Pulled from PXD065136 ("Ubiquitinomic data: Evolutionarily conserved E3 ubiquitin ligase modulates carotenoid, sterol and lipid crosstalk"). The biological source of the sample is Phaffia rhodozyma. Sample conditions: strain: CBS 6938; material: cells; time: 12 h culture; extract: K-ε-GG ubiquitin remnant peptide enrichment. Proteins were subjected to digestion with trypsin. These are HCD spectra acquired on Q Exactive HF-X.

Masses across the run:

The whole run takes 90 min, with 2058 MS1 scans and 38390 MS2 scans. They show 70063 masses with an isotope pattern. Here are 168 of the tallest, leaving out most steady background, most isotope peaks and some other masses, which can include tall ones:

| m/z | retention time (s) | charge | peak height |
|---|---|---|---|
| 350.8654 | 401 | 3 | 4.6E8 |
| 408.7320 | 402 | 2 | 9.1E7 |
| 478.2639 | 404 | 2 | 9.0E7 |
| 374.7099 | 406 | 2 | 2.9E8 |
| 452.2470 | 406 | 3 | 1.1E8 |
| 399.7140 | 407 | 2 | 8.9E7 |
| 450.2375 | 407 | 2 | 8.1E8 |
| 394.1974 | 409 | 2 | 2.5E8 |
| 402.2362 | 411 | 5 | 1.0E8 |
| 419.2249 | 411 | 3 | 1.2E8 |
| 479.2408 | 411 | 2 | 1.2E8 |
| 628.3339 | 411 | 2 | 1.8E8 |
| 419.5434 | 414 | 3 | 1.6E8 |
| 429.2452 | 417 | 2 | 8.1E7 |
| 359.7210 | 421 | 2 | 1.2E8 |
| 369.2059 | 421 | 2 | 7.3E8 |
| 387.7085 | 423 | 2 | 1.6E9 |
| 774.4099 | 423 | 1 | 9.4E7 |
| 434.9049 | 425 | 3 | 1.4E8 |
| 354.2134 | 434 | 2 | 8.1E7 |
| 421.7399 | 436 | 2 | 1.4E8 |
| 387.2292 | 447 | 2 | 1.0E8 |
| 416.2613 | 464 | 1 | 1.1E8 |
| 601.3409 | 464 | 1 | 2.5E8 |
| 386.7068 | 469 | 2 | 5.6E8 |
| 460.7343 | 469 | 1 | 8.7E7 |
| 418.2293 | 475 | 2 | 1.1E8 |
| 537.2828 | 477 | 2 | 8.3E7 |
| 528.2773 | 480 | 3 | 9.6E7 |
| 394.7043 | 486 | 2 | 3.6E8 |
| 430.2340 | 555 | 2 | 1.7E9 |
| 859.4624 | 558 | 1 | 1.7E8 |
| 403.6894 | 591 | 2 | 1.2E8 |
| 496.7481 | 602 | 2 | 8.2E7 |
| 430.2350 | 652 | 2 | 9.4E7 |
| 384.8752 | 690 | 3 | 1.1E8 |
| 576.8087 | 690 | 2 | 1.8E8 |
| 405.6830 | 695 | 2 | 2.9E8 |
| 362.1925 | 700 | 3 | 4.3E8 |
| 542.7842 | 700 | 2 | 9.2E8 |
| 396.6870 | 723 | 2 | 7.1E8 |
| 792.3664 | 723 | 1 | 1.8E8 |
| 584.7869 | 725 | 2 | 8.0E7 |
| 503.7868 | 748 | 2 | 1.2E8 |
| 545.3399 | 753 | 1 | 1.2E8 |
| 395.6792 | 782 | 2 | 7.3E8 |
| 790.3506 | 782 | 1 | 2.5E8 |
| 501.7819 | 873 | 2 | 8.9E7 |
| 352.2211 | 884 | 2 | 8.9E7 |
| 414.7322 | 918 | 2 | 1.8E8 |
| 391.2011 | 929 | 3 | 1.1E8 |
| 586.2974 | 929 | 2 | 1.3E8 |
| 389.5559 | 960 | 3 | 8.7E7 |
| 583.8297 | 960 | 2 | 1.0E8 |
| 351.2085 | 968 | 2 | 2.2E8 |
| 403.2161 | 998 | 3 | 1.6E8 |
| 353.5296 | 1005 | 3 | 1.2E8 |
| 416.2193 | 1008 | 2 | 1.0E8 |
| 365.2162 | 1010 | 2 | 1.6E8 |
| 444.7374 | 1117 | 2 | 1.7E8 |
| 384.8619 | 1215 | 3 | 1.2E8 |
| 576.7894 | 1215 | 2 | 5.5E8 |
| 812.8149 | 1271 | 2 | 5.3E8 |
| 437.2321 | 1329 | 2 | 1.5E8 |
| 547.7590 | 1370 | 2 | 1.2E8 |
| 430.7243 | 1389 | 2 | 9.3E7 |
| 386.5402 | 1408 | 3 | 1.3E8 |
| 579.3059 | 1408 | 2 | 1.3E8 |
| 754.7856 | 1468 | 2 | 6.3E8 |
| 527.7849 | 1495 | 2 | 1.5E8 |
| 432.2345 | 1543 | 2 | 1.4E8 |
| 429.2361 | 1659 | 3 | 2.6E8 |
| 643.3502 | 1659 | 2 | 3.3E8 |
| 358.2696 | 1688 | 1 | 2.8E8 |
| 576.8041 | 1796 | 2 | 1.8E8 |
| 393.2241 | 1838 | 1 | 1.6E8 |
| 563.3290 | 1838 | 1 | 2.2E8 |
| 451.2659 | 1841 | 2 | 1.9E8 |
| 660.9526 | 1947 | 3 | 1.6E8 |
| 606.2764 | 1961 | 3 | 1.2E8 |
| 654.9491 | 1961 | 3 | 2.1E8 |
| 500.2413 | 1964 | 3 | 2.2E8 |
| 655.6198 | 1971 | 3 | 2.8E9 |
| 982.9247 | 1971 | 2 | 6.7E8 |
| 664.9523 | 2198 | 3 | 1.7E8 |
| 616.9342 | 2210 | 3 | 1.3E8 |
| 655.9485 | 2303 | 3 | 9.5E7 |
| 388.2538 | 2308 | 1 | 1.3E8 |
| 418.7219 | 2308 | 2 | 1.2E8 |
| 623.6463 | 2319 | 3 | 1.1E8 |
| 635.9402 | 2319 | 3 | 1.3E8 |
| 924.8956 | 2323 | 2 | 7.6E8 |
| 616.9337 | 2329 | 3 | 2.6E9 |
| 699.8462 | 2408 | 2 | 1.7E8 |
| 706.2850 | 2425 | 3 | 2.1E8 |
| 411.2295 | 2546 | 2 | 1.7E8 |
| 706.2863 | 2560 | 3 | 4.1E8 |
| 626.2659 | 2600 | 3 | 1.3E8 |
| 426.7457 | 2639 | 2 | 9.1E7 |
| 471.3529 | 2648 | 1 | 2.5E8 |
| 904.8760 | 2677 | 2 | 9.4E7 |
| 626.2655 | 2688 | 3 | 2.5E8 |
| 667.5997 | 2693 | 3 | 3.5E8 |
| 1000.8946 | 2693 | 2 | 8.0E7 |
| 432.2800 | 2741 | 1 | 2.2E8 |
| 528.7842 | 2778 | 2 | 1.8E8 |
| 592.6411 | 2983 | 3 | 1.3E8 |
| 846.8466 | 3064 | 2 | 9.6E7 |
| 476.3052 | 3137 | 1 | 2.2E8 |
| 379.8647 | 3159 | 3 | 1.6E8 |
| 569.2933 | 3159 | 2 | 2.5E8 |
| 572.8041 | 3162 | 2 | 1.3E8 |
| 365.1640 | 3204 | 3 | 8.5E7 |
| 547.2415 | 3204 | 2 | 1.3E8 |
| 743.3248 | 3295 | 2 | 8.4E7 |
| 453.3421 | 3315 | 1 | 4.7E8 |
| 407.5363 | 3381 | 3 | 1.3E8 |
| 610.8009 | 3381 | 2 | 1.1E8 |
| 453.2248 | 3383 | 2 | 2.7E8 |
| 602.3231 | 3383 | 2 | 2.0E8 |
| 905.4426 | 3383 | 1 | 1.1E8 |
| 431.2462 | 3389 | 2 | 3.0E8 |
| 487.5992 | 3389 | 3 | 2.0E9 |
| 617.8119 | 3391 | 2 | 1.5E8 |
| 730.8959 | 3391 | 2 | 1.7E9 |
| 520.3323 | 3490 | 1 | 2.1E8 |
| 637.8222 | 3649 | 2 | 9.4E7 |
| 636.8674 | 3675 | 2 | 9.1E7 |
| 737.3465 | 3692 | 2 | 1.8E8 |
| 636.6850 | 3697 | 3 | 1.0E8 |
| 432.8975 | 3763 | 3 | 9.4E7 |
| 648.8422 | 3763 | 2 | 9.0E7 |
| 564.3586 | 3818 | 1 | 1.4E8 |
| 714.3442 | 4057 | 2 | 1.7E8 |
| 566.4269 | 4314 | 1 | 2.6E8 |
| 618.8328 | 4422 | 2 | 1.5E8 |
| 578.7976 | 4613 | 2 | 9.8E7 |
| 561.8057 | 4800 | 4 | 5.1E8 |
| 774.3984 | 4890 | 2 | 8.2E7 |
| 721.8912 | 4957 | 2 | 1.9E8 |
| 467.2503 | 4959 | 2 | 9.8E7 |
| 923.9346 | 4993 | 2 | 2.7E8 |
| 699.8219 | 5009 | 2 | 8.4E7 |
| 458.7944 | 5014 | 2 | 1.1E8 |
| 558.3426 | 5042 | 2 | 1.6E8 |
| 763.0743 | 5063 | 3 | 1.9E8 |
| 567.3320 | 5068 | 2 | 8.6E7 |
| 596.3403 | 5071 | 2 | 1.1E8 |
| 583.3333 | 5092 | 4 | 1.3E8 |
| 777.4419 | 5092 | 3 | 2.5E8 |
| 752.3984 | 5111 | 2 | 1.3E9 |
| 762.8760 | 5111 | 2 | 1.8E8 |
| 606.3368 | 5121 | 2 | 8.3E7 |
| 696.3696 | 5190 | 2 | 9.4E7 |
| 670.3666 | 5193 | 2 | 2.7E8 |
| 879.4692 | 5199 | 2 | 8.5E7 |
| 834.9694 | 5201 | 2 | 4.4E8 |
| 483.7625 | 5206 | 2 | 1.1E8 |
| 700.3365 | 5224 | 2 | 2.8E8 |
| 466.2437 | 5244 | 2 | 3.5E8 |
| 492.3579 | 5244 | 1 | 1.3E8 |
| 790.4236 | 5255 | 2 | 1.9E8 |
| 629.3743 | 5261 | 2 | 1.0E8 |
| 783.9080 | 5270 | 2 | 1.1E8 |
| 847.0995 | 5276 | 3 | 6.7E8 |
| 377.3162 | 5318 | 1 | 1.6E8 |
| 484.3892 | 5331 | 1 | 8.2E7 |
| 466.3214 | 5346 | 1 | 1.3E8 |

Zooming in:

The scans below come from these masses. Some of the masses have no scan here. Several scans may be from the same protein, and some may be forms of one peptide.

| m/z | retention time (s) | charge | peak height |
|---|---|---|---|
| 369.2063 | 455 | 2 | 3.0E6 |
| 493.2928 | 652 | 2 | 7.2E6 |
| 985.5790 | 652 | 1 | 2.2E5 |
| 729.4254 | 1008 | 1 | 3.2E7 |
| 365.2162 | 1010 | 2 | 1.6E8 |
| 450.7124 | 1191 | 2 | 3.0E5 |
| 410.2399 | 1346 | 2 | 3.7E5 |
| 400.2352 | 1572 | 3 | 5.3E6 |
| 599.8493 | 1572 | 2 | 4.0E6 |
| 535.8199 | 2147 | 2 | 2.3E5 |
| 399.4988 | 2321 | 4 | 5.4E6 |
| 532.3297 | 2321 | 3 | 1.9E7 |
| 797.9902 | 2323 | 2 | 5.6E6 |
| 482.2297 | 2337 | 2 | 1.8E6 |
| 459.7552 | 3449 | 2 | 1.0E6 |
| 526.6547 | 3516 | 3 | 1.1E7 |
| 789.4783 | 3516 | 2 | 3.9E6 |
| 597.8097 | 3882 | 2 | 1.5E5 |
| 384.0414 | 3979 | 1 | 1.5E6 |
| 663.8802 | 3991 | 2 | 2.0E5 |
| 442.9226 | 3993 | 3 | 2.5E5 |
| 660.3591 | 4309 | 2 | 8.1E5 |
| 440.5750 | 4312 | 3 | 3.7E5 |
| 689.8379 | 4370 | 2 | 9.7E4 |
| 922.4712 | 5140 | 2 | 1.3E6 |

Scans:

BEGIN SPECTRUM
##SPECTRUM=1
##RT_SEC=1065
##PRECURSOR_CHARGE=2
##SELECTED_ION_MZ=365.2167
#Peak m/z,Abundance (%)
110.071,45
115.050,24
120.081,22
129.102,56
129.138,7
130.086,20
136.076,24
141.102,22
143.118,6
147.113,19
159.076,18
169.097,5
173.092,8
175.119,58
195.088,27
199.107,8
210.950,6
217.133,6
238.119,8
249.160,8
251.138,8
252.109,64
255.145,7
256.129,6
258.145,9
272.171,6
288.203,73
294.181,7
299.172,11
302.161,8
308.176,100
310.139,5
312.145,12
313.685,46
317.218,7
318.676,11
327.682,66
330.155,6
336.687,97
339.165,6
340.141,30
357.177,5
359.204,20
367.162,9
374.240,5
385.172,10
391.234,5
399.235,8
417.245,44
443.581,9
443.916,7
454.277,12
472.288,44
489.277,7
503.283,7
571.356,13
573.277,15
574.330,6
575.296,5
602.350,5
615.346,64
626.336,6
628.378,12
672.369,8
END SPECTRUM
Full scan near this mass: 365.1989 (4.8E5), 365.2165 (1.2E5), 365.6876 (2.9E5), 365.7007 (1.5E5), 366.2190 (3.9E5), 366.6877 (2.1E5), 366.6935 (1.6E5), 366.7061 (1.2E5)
Candidate peptides:
* TGVISPR (confidence 0.99)
Source protein: 40s ribosomal protein s22 (rps22, Q9UUP9, Phaffia rhodozyma)
Fragment matches:
mz,ion
175.119,y1+
472.288,y4+
359.204,y3+
159.076,b2+
571.356,y5+
628.378,y6+
454.277,y4-H2O+
258.145,b3+
255.145,y2-NH3+
272.171,y2+

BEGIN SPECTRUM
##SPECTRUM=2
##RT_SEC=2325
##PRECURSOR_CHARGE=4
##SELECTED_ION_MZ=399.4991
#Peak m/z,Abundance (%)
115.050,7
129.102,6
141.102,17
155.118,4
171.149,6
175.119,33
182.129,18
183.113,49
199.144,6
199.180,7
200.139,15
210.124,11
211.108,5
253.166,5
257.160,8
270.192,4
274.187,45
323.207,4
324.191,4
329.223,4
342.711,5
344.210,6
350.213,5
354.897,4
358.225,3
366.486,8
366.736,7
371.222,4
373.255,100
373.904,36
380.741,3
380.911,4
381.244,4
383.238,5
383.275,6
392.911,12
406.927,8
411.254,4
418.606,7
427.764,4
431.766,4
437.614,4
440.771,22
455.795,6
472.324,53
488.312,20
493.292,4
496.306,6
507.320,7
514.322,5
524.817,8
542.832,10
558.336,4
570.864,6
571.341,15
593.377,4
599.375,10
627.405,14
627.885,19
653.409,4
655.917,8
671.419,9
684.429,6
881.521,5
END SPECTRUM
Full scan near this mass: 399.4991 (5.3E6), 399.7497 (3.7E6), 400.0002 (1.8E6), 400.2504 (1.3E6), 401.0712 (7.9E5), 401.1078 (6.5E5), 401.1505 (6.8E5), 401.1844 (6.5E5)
Candidate peptides:
* QVLIRPSSK(gg)VVVR (confidence 0.99)
Source protein: 40s ribosomal protein s22 (rps22, Q9UUP9, Phaffia rhodozyma)
Fragment matches:
mz,ion
373.255,y3+
472.324,y4+
274.187,y2+
175.119,y1+
627.885,y10++
200.139,a2+
571.341,y9++
210.124,b2-H2O+
257.160,y2-NH3+
383.275,internal LIR
171.149,internal VV-CO
199.144,internal VV
684.429,y11++
881.521,b8+
211.108,b2-NH3+
270.192,internal IR
323.207,b3-H2O+
324.191,b3-NH3+
493.292,y8++
593.377,b5-NH3+

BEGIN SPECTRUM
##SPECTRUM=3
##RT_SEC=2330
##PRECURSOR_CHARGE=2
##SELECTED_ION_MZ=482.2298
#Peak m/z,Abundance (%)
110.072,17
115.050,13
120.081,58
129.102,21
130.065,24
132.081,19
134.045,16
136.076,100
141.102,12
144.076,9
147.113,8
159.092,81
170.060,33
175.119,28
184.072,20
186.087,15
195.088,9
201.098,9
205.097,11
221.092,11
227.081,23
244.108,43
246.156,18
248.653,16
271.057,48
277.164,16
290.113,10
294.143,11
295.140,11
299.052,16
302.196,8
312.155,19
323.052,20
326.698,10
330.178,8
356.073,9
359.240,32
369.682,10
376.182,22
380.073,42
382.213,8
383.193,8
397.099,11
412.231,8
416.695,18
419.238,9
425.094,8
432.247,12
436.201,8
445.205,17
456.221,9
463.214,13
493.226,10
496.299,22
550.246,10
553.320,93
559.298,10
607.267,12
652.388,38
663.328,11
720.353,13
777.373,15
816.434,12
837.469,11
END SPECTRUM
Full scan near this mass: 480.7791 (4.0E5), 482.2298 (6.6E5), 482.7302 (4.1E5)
Candidate peptides:
* WGLGSSK(gg)D (confidence 0.99)
Source protein: Predicted haloacid-halidohydrolase and related hydrolases (A0A0F7SLB3, Phaffia rhodozyma)
Fragment matches:
mz,ion
159.092,imm. W
244.108,b2+
376.182,y2+
445.205,y3-H2O+
134.045,y1+
777.373,y7+
463.214,y3+
720.353,y6+
607.267,y5+
550.246,y4+

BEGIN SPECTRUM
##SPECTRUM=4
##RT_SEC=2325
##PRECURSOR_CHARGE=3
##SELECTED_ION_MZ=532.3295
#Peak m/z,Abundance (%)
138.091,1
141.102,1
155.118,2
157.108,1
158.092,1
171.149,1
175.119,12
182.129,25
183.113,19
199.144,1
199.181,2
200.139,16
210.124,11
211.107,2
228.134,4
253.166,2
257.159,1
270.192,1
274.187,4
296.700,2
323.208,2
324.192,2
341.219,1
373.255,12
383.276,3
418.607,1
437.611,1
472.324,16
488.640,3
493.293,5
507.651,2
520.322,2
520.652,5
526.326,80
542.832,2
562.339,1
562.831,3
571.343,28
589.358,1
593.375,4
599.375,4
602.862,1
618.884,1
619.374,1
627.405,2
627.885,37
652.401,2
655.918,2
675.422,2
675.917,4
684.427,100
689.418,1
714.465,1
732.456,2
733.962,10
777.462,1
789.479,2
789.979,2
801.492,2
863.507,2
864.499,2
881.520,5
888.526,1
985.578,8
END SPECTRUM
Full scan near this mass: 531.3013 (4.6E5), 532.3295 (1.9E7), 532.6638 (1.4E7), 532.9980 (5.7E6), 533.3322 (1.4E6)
Same neutral mass as scan 2, in a different charge state and at about the same time. Recurring here: that scan's y1+, y2+, y3+, y4+, y8++, y9++, y10++ and y11++.
Candidate peptides:
* QVLIRPSSK(gg)VVVR (confidence 0.99)
Source protein: 40s ribosomal protein s22 (rps22, Q9UUP9, Phaffia rhodozyma)
Fragment matches:
mz,ion
684.427,y11++
526.326,prec-H2O+++
627.885,y10++
571.343,y9++
200.139,a2+
472.324,y4+
373.255,y3+
175.119,y1+
210.124,b2-H2O+
733.962,y12++
985.578,y8+
881.520,b8+
493.293,y8++
228.134,b2+
593.375,b5-NH3+
274.187,y2+
675.917,y11-NH3++
562.831,y9-NH3++
383.276,internal LIR
863.507,b8-H2O+
324.192,b3-NH3+
323.208,b3-H2O+
296.700,b5-H2O++
211.107,b2-NH3+
801.492,y6+
652.401,b11-H2O++
864.499,b8-NH3+
675.422,y11-H2O++
602.862,b10-H2O++
619.374,y10-NH3++
171.149,internal VV-CO
257.159,y2-NH3+
777.462,b7-NH3+
714.465,y5+
270.192,internal IR
341.219,b3+
199.144,internal VV
158.092,y1-NH3+
888.526,y7+
157.108,y1-H2O+
618.884,y10-H2O++

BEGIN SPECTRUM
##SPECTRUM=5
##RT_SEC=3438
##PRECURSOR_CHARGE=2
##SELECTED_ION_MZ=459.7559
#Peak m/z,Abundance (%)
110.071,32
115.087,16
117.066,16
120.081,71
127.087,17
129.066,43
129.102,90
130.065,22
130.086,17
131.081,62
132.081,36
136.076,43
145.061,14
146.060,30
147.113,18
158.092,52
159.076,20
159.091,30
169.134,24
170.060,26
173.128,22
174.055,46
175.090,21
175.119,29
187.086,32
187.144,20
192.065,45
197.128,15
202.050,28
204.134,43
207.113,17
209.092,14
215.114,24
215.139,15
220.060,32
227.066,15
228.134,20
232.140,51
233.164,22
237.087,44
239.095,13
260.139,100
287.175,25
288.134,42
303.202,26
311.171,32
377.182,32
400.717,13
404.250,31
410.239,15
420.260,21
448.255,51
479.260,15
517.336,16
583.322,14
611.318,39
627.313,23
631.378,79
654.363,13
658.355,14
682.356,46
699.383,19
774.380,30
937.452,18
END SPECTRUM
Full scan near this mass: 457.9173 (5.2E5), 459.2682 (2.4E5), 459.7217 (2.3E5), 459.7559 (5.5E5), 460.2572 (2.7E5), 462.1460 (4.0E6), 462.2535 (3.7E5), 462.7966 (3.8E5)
Candidate peptides:
* TWNLTVGK (confidence 0.99)
Source protein: N-methyltransferase (A0A0F7SXW7, Phaffia rhodozyma)
Fragment matches:
mz,ion
260.139,a2+
129.102,y1-H2O+
631.378,y6+
204.134,y2+
288.134,b2+
404.250,y4+
159.091,imm. W
303.202,y3+
147.113,y1+
130.086,y1-NH3+
517.336,y5+
400.717,y7-NH3++

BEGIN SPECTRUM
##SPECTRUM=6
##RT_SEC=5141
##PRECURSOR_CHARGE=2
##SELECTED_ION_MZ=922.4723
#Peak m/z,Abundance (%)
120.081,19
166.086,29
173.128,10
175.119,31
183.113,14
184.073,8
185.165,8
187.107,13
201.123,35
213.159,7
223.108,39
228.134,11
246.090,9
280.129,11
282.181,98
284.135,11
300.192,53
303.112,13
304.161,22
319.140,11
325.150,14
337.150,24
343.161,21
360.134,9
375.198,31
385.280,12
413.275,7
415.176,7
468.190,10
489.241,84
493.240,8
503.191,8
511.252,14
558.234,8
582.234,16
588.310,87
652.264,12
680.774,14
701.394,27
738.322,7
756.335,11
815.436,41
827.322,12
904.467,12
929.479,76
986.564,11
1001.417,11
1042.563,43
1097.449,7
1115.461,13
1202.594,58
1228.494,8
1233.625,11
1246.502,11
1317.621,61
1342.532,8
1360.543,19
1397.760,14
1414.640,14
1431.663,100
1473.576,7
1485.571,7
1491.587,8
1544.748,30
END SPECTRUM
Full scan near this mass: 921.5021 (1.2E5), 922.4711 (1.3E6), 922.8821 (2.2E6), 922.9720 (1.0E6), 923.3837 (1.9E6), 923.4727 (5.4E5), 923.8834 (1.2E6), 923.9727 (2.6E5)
Candidate peptides:
* ISVLNDC(cam)LNNIVNAER (confidence 0.99)
Source protein: 40s ribosomal protein s22 (rps22, Q9UUP9, Phaffia rhodozyma)
Fragment matches:
mz,ion
1431.663,y12+
282.181,b3-H2O+
588.310,y5+
489.241,y4+
929.479,y8+
1317.621,y11+
1202.594,y10+
300.192,b3+
1042.563,y9+
815.436,y7+
201.123,b2+
375.198,y3+
175.119,y1+
1544.748,y13+
701.394,y6+
304.161,y2+
343.161,internal LND
1414.640,y12-NH3+
183.113,b2-H2O+
187.107,internal SV
385.280,a4+
228.134,internal LN
173.128,a2+
503.191,internal LNDC(cam)
185.165,internal VL-CO
213.159,internal VL
413.275,b4+

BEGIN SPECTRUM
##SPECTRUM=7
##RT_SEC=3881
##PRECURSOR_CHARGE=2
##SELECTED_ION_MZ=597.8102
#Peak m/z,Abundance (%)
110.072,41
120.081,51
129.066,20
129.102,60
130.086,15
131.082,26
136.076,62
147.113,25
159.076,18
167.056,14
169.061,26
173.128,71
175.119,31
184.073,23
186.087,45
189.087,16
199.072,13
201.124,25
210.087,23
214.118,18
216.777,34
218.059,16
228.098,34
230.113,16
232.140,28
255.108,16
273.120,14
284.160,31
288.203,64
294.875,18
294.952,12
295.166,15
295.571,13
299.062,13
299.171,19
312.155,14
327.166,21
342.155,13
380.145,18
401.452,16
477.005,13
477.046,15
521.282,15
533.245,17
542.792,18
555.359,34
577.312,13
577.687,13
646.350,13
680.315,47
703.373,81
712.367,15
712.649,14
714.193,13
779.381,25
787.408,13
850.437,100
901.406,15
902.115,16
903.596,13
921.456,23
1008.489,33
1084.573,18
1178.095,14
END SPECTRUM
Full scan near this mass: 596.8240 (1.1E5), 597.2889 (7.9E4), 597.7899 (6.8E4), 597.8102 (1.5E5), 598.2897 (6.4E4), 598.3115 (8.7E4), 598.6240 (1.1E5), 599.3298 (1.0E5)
Candidate peptides:
* GTSVFGATADLR (confidence 0.99)
Source protein: N-methyltransferase (A0A0F7SXW7, Phaffia rhodozyma)
Fragment matches:
mz,ion
850.437,y8+
703.373,y7+
288.203,y2+
120.081,imm. F
228.098,b3-H2O+
175.119,y1+
131.082,a2+
327.166,b4-H2O+
159.076,b2+
230.113,internal GAT
646.350,y6+

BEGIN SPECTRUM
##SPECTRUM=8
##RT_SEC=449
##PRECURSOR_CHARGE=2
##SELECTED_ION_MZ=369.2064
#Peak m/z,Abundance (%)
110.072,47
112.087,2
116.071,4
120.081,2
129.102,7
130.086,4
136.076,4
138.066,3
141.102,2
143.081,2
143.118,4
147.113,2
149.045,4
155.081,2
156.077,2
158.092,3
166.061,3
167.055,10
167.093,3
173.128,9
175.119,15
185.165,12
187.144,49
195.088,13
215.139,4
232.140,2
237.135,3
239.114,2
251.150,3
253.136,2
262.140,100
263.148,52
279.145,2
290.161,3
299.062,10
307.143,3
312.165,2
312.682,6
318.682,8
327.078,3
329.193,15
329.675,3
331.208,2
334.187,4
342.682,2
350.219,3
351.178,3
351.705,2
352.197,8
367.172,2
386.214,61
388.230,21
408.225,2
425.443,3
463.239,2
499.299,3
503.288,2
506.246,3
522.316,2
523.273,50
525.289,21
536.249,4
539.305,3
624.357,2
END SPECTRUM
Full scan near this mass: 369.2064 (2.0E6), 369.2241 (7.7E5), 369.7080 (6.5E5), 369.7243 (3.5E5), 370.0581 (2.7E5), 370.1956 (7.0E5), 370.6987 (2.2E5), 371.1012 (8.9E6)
Candidate peptides:
* TIHGPGR (confidence 0.99)
Source protein: Uncharacterized protein (A0A0F7ST69, Phaffia rhodozyma)
Fragment matches:
mz,ion
262.140,y5++
386.214,y4+
523.273,y5+
187.144,a2+
110.072,imm. H
329.193,y3+
175.119,y1+
195.088,internal HG
352.197,b3+
318.682,y6++
334.187,b3-H2O+
215.139,b2+
158.092,y1-NH3+
167.093,internal HG-CO
506.246,y5-NH3+
251.150,internal IH
312.165,y3-NH3+
155.081,internal GP
112.087,imm. R-NH3
232.140,y2+
Likely co-fragmented peptide: LVHGGVR (2+), giving y3+ 331.208, b3+ 350.219, y4+ 388.230, y5+ 525.289, y6+ 624.357

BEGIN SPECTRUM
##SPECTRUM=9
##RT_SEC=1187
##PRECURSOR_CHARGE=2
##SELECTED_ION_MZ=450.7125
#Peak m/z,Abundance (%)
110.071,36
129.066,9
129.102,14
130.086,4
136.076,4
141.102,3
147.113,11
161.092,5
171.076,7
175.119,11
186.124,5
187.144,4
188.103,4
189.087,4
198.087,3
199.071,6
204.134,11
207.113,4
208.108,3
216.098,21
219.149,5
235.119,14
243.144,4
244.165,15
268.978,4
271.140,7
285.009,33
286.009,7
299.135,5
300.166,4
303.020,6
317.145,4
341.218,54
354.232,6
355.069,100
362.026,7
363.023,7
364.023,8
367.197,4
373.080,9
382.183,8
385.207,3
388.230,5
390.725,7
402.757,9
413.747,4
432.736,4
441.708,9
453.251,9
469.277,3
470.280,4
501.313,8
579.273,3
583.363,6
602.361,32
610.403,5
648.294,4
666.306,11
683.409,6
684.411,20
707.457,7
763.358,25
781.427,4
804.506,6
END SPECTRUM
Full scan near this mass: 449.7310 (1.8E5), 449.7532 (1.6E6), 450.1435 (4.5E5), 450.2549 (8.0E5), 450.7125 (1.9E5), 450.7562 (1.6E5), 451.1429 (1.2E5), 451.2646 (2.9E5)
Candidate peptides:
* HPSMC(cam)LR (confidence 0.95)
Source protein: DNA mismatch repair protein (A0A0F7SQQ4, Phaffia rhodozyma)
Fragment matches:
mz,ion
110.071,imm. H
763.358,y6+
235.119,b2+
175.119,y1+
666.306,y5+
441.708,prec-H2O++
382.183,y6++
648.294,y5-H2O+
579.273,y4+
Likely co-fragmented peptide: TNTIQPPK (2+), giving y1+ 147.113, b2+ 216.098, y2+ 244.165, b3+ 317.145, y3+ 341.218, y4+ 469.277, y6+ 683.409

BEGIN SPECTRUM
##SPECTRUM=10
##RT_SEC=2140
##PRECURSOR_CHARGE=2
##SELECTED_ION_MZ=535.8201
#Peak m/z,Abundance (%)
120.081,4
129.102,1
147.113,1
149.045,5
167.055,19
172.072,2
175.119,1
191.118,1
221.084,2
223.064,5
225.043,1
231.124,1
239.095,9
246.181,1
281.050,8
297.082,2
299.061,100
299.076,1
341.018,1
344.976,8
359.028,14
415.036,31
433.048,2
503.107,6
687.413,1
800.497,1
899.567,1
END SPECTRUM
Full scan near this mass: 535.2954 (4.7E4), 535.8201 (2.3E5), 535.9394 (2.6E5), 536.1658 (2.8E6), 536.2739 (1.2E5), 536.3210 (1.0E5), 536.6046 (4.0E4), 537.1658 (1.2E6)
Candidate peptides:
* (carb)-QVLIRPSSK (confidence 0.40)
Source protein: 40s ribosomal protein s22 (rps22, Q9UUP9, Phaffia rhodozyma), if the peptide is right
Fragment matches:
mz,ion
172.072,b1+
800.497,y7+
899.567,y8+
129.102,y1-H2O+
687.413,y6+
147.113,y1+

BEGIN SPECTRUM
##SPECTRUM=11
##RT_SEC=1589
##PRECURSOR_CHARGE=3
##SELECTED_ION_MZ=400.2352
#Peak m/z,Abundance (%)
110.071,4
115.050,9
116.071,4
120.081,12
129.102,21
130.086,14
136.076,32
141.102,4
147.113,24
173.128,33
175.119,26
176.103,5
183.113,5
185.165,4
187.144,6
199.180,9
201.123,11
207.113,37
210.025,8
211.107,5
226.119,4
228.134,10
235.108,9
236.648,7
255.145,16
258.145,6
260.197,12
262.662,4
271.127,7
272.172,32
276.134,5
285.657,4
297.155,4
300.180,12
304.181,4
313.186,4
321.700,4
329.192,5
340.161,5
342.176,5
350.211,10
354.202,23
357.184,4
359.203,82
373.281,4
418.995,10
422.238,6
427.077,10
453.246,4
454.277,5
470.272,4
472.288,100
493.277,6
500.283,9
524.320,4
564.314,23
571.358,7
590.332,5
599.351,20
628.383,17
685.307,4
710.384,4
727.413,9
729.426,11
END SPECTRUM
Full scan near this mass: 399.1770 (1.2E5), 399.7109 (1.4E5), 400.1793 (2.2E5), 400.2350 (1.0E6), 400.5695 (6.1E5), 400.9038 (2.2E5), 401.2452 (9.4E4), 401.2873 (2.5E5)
Compared with scan 1, this peptide measures about 469.26 Da heavier. Recurring here: scan 1's y1+, y2+, y3+, y4+, y5+ and y6+. Moved by the same mass: scan 1's b3+ to 727.413 (b6+ here).
Candidate peptides:
* LNK(gg)TGVISPR (confidence 0.99)
Source protein: 40s ribosomal protein s22 (rps22, Q9UUP9, Phaffia rhodozyma)
Fragment matches:
mz,ion
472.288,y4+
359.203,y3+
173.128,internal IS-CO
272.172,y2+
175.119,y1+
628.383,y6+
255.145,y2-NH3+
201.123,internal IS
729.426,y7+
228.134,b2+
727.413,b6+
500.283,internal K(gg)TGV
236.648,y4++
571.358,y5+
258.145,internal TGV
183.113,internal IS-H2O
342.176,y3-NH3+
454.277,y4-H2O+
211.107,b2-NH3+
453.246,b3-NH3+
470.272,b3+
710.384,b6-NH3+

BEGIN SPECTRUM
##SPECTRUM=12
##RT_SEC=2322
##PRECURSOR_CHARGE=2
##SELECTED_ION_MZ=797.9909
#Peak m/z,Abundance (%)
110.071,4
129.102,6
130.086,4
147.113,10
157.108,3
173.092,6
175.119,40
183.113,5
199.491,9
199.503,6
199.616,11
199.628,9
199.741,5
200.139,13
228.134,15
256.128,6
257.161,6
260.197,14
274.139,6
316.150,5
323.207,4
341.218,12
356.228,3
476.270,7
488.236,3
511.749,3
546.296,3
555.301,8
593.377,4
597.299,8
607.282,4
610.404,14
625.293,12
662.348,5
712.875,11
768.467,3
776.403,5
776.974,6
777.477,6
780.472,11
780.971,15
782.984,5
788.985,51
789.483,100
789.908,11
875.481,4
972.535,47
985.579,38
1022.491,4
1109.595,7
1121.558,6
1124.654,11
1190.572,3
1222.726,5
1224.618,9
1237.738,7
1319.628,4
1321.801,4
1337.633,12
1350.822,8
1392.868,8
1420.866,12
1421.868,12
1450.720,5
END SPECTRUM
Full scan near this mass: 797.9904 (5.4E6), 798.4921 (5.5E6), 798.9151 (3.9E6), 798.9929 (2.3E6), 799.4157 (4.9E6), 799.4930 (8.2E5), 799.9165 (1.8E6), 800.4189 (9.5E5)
Same neutral mass as scan 4, at another charge and at about the same time. Recurring here: scan 4's b2+, b3+, y1+ and y8+.
Candidate peptides:
* QVLIRPSSK(gg)VVVR (confidence 0.99)
Source protein: 40s ribosomal protein s22 (rps22, Q9UUP9, Phaffia rhodozyma)
Fragment matches:
mz,ion
789.483,prec-NH3++
788.985,prec-H2O++
175.119,y1+
985.579,y8+
228.134,b2+
610.404,b5+
200.139,a2+
341.218,b3+
1421.868,b12+ isotope
1420.866,b12+
1124.654,y9-NH3+
1392.868,a12+
1350.822,y11-NH3+
1237.738,y10-NH3+
257.161,y2-NH3+
1222.726,b10+
593.377,b5-NH3+
323.207,b3-H2O+
1321.801,b11+
356.228,y3-NH3+
157.108,y1-H2O+
Likely co-fragmented peptide: TATVDHPVSNVSELK (2+), giving y1+ 147.113, b2+ 173.092, y2+ 260.197, b3+ 274.139, y4+ 476.270, b5+ 488.236, b6+ 625.293, y8+ 875.481, y9+ 972.535, b10+ 1022.491, y10+ 1109.595, b11+ 1121.558, y11+ 1224.618, b13+ 1337.633, b14+ 1450.720

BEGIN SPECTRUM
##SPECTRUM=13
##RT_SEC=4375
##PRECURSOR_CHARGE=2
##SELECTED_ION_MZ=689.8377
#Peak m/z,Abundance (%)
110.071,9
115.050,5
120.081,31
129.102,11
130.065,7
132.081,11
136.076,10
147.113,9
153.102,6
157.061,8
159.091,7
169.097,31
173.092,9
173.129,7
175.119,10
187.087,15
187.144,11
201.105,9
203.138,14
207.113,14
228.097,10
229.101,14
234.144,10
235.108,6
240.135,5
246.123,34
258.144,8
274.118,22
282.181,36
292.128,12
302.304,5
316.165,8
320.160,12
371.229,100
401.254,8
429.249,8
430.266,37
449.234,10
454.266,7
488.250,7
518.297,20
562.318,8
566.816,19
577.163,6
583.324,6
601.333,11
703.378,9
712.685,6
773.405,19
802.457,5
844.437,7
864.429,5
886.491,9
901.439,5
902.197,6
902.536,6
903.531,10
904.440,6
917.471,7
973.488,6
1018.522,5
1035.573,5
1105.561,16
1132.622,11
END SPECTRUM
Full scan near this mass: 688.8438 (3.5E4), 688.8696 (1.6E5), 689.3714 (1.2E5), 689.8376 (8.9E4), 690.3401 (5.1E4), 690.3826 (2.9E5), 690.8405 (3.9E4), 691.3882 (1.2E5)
Candidate peptides:
* SWSTDVC(cam)IPVSK (confidence 0.99)
Source protein: D-lactate dehydrogenase (cytochrome) (A0A0F7SGA9, Phaffia rhodozyma)
Fragment matches:
mz,ion
430.266,y4+
246.123,a2+
274.118,b2+
1105.561,y10+
129.102,y1-H2O+
234.144,y2+
147.113,y1+
703.378,y6+
917.471,y8+
159.091,imm. W
1018.522,y9+

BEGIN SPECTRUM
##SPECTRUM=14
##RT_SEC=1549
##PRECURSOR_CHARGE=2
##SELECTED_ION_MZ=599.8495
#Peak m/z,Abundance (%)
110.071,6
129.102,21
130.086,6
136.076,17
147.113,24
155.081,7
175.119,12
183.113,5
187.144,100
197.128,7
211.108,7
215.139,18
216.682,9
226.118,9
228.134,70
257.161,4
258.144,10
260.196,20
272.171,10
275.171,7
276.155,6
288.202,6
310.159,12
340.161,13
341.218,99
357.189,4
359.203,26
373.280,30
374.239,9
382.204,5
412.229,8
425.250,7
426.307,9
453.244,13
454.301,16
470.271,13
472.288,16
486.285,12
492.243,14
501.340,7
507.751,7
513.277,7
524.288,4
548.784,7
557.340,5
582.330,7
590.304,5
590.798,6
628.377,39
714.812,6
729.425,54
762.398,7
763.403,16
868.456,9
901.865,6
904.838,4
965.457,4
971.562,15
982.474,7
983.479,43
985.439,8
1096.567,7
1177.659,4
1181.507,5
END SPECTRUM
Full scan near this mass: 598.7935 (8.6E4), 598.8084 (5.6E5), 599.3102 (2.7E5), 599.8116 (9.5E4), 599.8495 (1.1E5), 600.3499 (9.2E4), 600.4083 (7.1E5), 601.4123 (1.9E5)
Same neutral mass as scan 11, in a different charge state. Shared peaks include scan 11's b2+, b3+, y1+, y2+, y3+, y4+, y6+ and y7+.
Candidate peptides:
* LNK(gg)TGVISPR (confidence 0.99)
Source protein: 40s ribosomal protein s22 (rps22, Q9UUP9, Phaffia rhodozyma)
Fragment matches:
mz,ion
228.134,b2+
729.425,y7+
628.377,y6+
359.203,y3+
472.288,y4+
971.562,y8+
470.271,b3+
453.244,b3-NH3+
175.119,y1+
486.285,y8++
258.144,internal TGV
272.171,y2+
211.108,b2-NH3+

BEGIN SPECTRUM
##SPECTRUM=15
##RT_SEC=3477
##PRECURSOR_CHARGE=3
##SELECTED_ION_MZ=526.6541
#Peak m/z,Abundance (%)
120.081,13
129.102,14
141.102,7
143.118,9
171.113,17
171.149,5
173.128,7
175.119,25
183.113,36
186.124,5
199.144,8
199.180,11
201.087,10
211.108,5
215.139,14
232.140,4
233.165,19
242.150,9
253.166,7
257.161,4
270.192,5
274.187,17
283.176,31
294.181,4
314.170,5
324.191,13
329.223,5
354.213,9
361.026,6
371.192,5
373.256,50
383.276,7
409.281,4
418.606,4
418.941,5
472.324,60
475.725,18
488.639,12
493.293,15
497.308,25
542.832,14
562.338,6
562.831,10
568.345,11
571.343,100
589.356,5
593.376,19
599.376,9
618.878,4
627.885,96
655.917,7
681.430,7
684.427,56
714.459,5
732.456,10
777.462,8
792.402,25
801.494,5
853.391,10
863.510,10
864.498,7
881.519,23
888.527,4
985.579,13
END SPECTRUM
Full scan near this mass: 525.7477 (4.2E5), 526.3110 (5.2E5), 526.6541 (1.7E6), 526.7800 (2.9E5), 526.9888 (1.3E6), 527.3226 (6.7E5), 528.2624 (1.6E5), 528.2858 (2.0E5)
Relative to scan 4, this peptide measures about 17.03 Da lighter. Shared peaks include that scan's y5+, y6+, y7+, y8+, y8++, y9++, y10++ and y11++. Moved by the same mass: that scan's b2+ to 211.108, b3+ to 324.191, b8+ to 864.498.
Candidate peptides:
* (pyro)-QVLIRPSSK(gg)VVVR (confidence 0.99)
Source protein: 40s ribosomal protein s22 (rps22, Q9UUP9, Phaffia rhodozyma)
Fragment matches:
mz,ion
571.343,y9++
627.885,y10++
472.324,y4+
684.427,y11++
373.256,y3+
183.113,a2+
175.119,y1+
593.376,b5+
274.187,y2+
493.293,y8++
985.579,y8+
324.191,b3+
562.831,y9-NH3++
199.144,internal VV
777.462,b7+
864.498,b8+
383.276,internal LIR
562.338,y9-H2O++
801.494,y6+
211.108,b2+
714.459,y5+
171.149,internal VV-CO
270.192,internal IR
618.878,y10-H2O++
257.161,y2-NH3+
888.527,y7+

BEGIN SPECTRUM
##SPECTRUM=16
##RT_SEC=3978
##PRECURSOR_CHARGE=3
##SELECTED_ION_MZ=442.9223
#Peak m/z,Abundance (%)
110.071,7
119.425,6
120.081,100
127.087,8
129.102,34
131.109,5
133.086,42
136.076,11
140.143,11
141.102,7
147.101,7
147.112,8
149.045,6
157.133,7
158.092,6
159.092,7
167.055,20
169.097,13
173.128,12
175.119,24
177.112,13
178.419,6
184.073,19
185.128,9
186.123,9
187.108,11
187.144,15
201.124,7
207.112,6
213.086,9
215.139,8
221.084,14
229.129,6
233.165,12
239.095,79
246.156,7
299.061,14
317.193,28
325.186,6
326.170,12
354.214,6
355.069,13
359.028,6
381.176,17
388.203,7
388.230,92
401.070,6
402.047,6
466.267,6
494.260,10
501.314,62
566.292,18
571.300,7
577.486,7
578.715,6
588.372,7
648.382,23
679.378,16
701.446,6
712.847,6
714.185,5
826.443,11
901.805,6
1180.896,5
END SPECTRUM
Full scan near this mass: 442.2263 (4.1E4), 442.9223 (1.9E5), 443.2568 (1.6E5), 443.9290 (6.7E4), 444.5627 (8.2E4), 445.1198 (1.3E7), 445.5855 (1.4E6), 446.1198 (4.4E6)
Candidate peptides:
* GKPAPDIFLAAAR (confidence 0.99)
Source protein: Predicted haloacid-halidohydrolase and related hydrolases (A0A0F7SLB3, Phaffia rhodozyma)
Fragment matches:
mz,ion
120.081,imm. F
388.230,y4+
501.314,y5+
133.086,b3-H2O++
317.193,y3+
175.119,y1+
648.382,y6+
566.292,b6+
381.176,internal PAPD
679.378,b7+
169.097,b2-NH3+
326.170,internal PDI
826.443,b8+
494.260,internal PAPDI
185.128,internal LA
213.086,internal PD
186.123,b2+
246.156,y2+
157.133,internal LA-CO
354.214,b4+
229.129,y2-NH3+
158.092,y1-NH3+

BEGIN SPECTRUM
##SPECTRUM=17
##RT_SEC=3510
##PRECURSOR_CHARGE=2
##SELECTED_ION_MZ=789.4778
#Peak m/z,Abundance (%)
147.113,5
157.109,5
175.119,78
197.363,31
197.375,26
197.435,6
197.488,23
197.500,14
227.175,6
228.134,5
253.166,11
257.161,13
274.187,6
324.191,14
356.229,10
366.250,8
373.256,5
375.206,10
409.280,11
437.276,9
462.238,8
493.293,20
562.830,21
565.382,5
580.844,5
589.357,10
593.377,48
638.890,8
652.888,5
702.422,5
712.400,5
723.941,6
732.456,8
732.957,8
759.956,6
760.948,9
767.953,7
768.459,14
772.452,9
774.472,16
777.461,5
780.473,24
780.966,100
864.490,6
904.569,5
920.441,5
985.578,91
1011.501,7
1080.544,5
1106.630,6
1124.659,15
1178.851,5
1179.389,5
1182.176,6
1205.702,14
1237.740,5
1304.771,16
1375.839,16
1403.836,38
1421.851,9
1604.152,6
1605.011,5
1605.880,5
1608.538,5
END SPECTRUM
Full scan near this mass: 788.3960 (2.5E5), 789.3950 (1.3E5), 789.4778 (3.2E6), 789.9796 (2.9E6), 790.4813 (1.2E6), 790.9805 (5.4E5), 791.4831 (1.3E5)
The same neutral mass as scan 15, in a different charge state. Recurring here: scan 15's b5+, b7+, b8+, y1+, y2+, y3+, y8+ and y8++.
Candidate peptides:
* (pyro)-QVLIRPSSK(gg)VVVR (confidence 0.99)
Source protein: 40s ribosomal protein s22 (rps22, Q9UUP9, Phaffia rhodozyma)
Fragment matches:
mz,ion
780.966,prec-NH3++
985.578,y8+
175.119,y1+
593.377,b5+
1403.836,b12+
780.473,prec-H2O++
562.830,y9-NH3++
493.293,y8++
1304.771,b11+
1375.839,a12+
1124.659,y9-NH3+
324.191,b3+
1205.702,b10+
257.161,y2-NH3+
409.280,a4+
356.229,y3-NH3+
437.276,b4+
1106.630,b9+
864.490,b8+
227.175,internal LI
274.187,y2+
702.422,b12++
652.888,b11++
157.109,y1-H2O+
373.256,y3+
565.382,a5+
777.461,b7+
1237.740,y10-NH3+
712.400,internal PSSK(gg)VV

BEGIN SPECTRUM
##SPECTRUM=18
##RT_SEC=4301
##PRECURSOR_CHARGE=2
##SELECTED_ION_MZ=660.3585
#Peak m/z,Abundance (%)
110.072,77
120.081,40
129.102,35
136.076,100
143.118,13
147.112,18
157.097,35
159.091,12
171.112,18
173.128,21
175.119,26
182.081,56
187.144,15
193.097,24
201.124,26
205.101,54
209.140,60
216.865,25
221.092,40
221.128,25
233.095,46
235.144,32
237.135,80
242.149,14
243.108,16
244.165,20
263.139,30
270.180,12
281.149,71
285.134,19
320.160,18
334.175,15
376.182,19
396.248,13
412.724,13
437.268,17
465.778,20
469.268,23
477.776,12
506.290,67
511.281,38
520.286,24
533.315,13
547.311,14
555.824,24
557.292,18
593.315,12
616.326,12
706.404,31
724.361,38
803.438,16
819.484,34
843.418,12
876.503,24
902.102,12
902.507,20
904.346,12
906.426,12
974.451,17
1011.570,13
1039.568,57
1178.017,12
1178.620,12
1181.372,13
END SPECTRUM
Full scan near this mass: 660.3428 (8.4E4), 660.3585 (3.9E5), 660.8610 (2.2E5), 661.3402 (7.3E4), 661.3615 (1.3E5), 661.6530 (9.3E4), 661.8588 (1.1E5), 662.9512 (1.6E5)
Candidate peptides:
* HVGGK(gg)LLGYVY (confidence 0.99)
Source protein: 40s ribosomal protein s22 (rps22, Q9UUP9, Phaffia rhodozyma)
Fragment matches:
mz,ion
136.076,imm. Y
237.135,b2+
110.072,imm. H
281.149,y2+
209.140,a2+
1039.568,b9+
182.081,y1+
511.281,b9-H2O++
819.484,b7+
706.404,b6+
263.139,y2-H2O+
876.503,b8+
520.286,b9++
320.160,internal GYV
334.175,internal LGY
1011.570,a9+
593.315,b5+

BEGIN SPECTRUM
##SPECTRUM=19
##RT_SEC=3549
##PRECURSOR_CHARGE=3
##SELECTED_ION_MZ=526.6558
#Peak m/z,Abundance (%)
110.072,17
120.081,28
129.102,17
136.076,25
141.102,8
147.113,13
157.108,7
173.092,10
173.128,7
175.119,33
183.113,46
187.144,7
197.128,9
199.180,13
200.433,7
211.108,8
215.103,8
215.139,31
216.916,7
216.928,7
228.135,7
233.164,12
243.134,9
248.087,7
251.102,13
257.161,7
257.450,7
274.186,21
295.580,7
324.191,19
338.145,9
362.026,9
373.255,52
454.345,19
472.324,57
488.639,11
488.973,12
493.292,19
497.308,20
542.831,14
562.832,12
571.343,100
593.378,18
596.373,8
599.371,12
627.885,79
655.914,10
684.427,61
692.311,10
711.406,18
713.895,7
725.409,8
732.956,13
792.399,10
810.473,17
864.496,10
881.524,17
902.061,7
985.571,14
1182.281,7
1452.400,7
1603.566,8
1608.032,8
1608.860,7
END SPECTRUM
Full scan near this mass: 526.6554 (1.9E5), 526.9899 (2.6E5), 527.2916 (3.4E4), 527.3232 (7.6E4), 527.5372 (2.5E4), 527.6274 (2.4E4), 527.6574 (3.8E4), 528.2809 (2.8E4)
The same neutral mass as scan 17, in a different charge state. Shared peaks include scan 17's b3+, b5+, b8+, y1+, y2+, y3+, y8+ and y8++.
Candidate peptides:
* (pyro)-QVLIRPSSK(gg)VVVR (confidence 0.99)
Source protein: 40s ribosomal protein s22 (rps22, Q9UUP9, Phaffia rhodozyma)
Fragment matches:
mz,ion
571.343,y9++
627.885,y10++
684.427,y11++
472.324,y4+
373.255,y3+
183.113,a2+
175.119,y1+
274.186,y2+
324.191,b3+
493.292,y8++
593.378,b5+
985.571,y8+
562.832,y9-NH3++
864.496,b8+
211.108,b2+
257.161,y2-NH3+
157.108,y1-H2O+

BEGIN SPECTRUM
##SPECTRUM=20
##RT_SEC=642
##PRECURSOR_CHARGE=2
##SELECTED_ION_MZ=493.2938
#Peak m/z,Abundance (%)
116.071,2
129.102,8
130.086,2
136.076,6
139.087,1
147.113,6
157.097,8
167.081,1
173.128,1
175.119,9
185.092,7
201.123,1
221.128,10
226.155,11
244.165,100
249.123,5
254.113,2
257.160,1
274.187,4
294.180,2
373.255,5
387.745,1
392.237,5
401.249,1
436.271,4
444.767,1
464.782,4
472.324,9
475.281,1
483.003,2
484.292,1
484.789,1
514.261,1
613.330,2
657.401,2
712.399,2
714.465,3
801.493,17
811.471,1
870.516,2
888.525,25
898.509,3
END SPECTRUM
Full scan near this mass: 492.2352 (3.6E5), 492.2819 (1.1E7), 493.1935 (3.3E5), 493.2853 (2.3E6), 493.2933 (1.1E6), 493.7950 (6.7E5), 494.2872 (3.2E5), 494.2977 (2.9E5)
Compared with scan 4, the neutral mass is about 609.39 Da lighter. Recurring here: scan 4's y1+, y2+, y3+, y4+, y5+, y6+ and y7+.
Candidate peptides:
* PSSK(gg)VVVR (confidence 0.99)
Source protein: 40s ribosomal protein s22 (rps22, Q9UUP9, Phaffia rhodozyma)
Fragment matches:
mz,ion
888.525,y7+
801.493,y6+
175.119,y1+
472.324,y4+
157.097,a2+
185.092,b2+
373.255,y3+
249.123,b4-NH3++
274.187,y2+
714.465,y5+
870.516,y7-H2O+
613.330,b5+
254.113,b3-H2O+
712.399,b6+
811.471,b7+
514.261,b4+
484.789,prec-H2O++ isotope
444.767,y7++
401.249,y6++
484.292,prec-H2O++
167.081,b2-H2O+
257.160,y2-NH3+

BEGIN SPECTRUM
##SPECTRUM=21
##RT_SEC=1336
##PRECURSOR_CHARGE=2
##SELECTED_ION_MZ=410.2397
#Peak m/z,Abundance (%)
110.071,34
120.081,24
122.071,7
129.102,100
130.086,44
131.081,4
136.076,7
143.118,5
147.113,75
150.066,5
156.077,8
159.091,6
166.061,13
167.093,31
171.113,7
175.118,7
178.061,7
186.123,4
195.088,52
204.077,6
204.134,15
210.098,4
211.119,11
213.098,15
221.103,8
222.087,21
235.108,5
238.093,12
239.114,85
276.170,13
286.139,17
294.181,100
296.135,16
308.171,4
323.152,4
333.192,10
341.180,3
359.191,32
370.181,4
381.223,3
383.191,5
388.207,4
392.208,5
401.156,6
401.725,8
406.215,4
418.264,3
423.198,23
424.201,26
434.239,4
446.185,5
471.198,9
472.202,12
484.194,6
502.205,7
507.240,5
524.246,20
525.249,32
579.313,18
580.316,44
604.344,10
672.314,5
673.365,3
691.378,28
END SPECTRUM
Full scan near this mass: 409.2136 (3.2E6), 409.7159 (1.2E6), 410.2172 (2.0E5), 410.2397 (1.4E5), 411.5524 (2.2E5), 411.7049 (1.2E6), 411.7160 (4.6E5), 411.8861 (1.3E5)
Candidate peptides:
* KSGLTWK (confidence 0.45)
* KSLTGWK (confidence 0.30)
Source protein: Cytochrome c oxidase-assembly factor cox23 (A0A0F7SKD2, Phaffia rhodozyma), if the peptide is right
Fragment matches under the best match:
mz,ion
129.102,y1-H2O+
147.113,y1+
130.086,y1-NH3+
691.378,y6+
333.192,y2+
604.344,y5+
401.725,prec-NH3++
159.091,imm. W
434.239,y3+
673.365,b6+

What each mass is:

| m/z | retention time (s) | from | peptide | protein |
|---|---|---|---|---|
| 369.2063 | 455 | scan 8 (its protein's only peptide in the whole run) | TIHGPGR | Uncharacterized protein (A0A0F7ST69) (rests on one peptide) |
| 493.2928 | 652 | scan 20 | PSSK(gg)VVVR | rps22 |
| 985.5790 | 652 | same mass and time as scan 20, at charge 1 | PSSK(gg)VVVR | rps22 |
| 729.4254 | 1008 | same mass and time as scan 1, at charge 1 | TGVISPR | rps22 |
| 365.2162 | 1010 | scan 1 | TGVISPR | rps22 |
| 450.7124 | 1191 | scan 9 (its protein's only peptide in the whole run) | HPSMC(cam)LR | DNA mismatch repair protein (A0A0F7SQQ4) (rests on one peptide) |
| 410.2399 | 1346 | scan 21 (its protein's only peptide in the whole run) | KSGLTWK (only a guess) | Cytochrome c oxidase-assembly factor cox23 (A0A0F7SKD2), if the peptide is right (rests on one peptide) |
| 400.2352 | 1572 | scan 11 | LNK(gg)TGVISPR | rps22 |
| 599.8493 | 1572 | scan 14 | LNK(gg)TGVISPR | rps22 |
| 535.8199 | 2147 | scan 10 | (carb)-QVLIRPSSK (only a guess) | rps22, if the peptide is right |
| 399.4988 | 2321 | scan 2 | QVLIRPSSK(gg)VVVR | rps22 |
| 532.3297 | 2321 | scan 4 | QVLIRPSSK(gg)VVVR | rps22 |
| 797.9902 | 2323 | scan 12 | QVLIRPSSK(gg)VVVR | rps22 |
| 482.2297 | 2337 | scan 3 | WGLGSSK(gg)D | Predicted haloacid-halidohydrolase and related hydrolases (A0A0F7SLB3) |
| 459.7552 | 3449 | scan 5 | TWNLTVGK | N-methyltransferase (A0A0F7SXW7) |
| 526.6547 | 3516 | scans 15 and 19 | (pyro)-QVLIRPSSK(gg)VVVR | rps22 |
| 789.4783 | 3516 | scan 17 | (pyro)-QVLIRPSSK(gg)VVVR | rps22 |
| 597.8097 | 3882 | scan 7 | GTSVFGATADLR | N-methyltransferase (A0A0F7SXW7) |
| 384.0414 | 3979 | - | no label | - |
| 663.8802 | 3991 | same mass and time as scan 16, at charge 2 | GKPAPDIFLAAAR | Predicted haloacid-halidohydrolase and related hydrolases (A0A0F7SLB3) |
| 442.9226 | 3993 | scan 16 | GKPAPDIFLAAAR | Predicted haloacid-halidohydrolase and related hydrolases (A0A0F7SLB3) |
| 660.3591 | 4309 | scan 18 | HVGGK(gg)LLGYVY | rps22 |
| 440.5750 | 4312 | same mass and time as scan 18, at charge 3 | HVGGK(gg)LLGYVY | rps22 |
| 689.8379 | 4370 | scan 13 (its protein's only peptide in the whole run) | SWSTDVC(cam)IPVSK | D-lactate dehydrogenase (cytochrome) (A0A0F7SGA9) (rests on one peptide) |
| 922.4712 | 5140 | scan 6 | ISVLNDC(cam)LNNIVNAER | rps22 |

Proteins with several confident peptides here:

- Scans 1, 2, 4, 6, 11, 12, 14, 15, 17, 18, 19 and 20: 6 peptides of 40s ribosomal protein s22 (rps22, Q9UUP9, Phaffia rhodozyma). These scans cover residues 4-19, 24-36, 69-78 and 120-130 of its 130 residues. Scan 10 may belong here too.
- Scans 3 and 16: 2 peptides of Predicted haloacid-halidohydrolase and related hydrolases (A0A0F7SLB3, Phaffia rhodozyma). These scans cover residues 160-172 and 251-258 of its 258 residues.
- Scans 5 and 7: 2 peptides of N-methyltransferase (A0A0F7SXW7, Phaffia rhodozyma). These scans cover residues 158-169 and 339-346 of its 494 residues.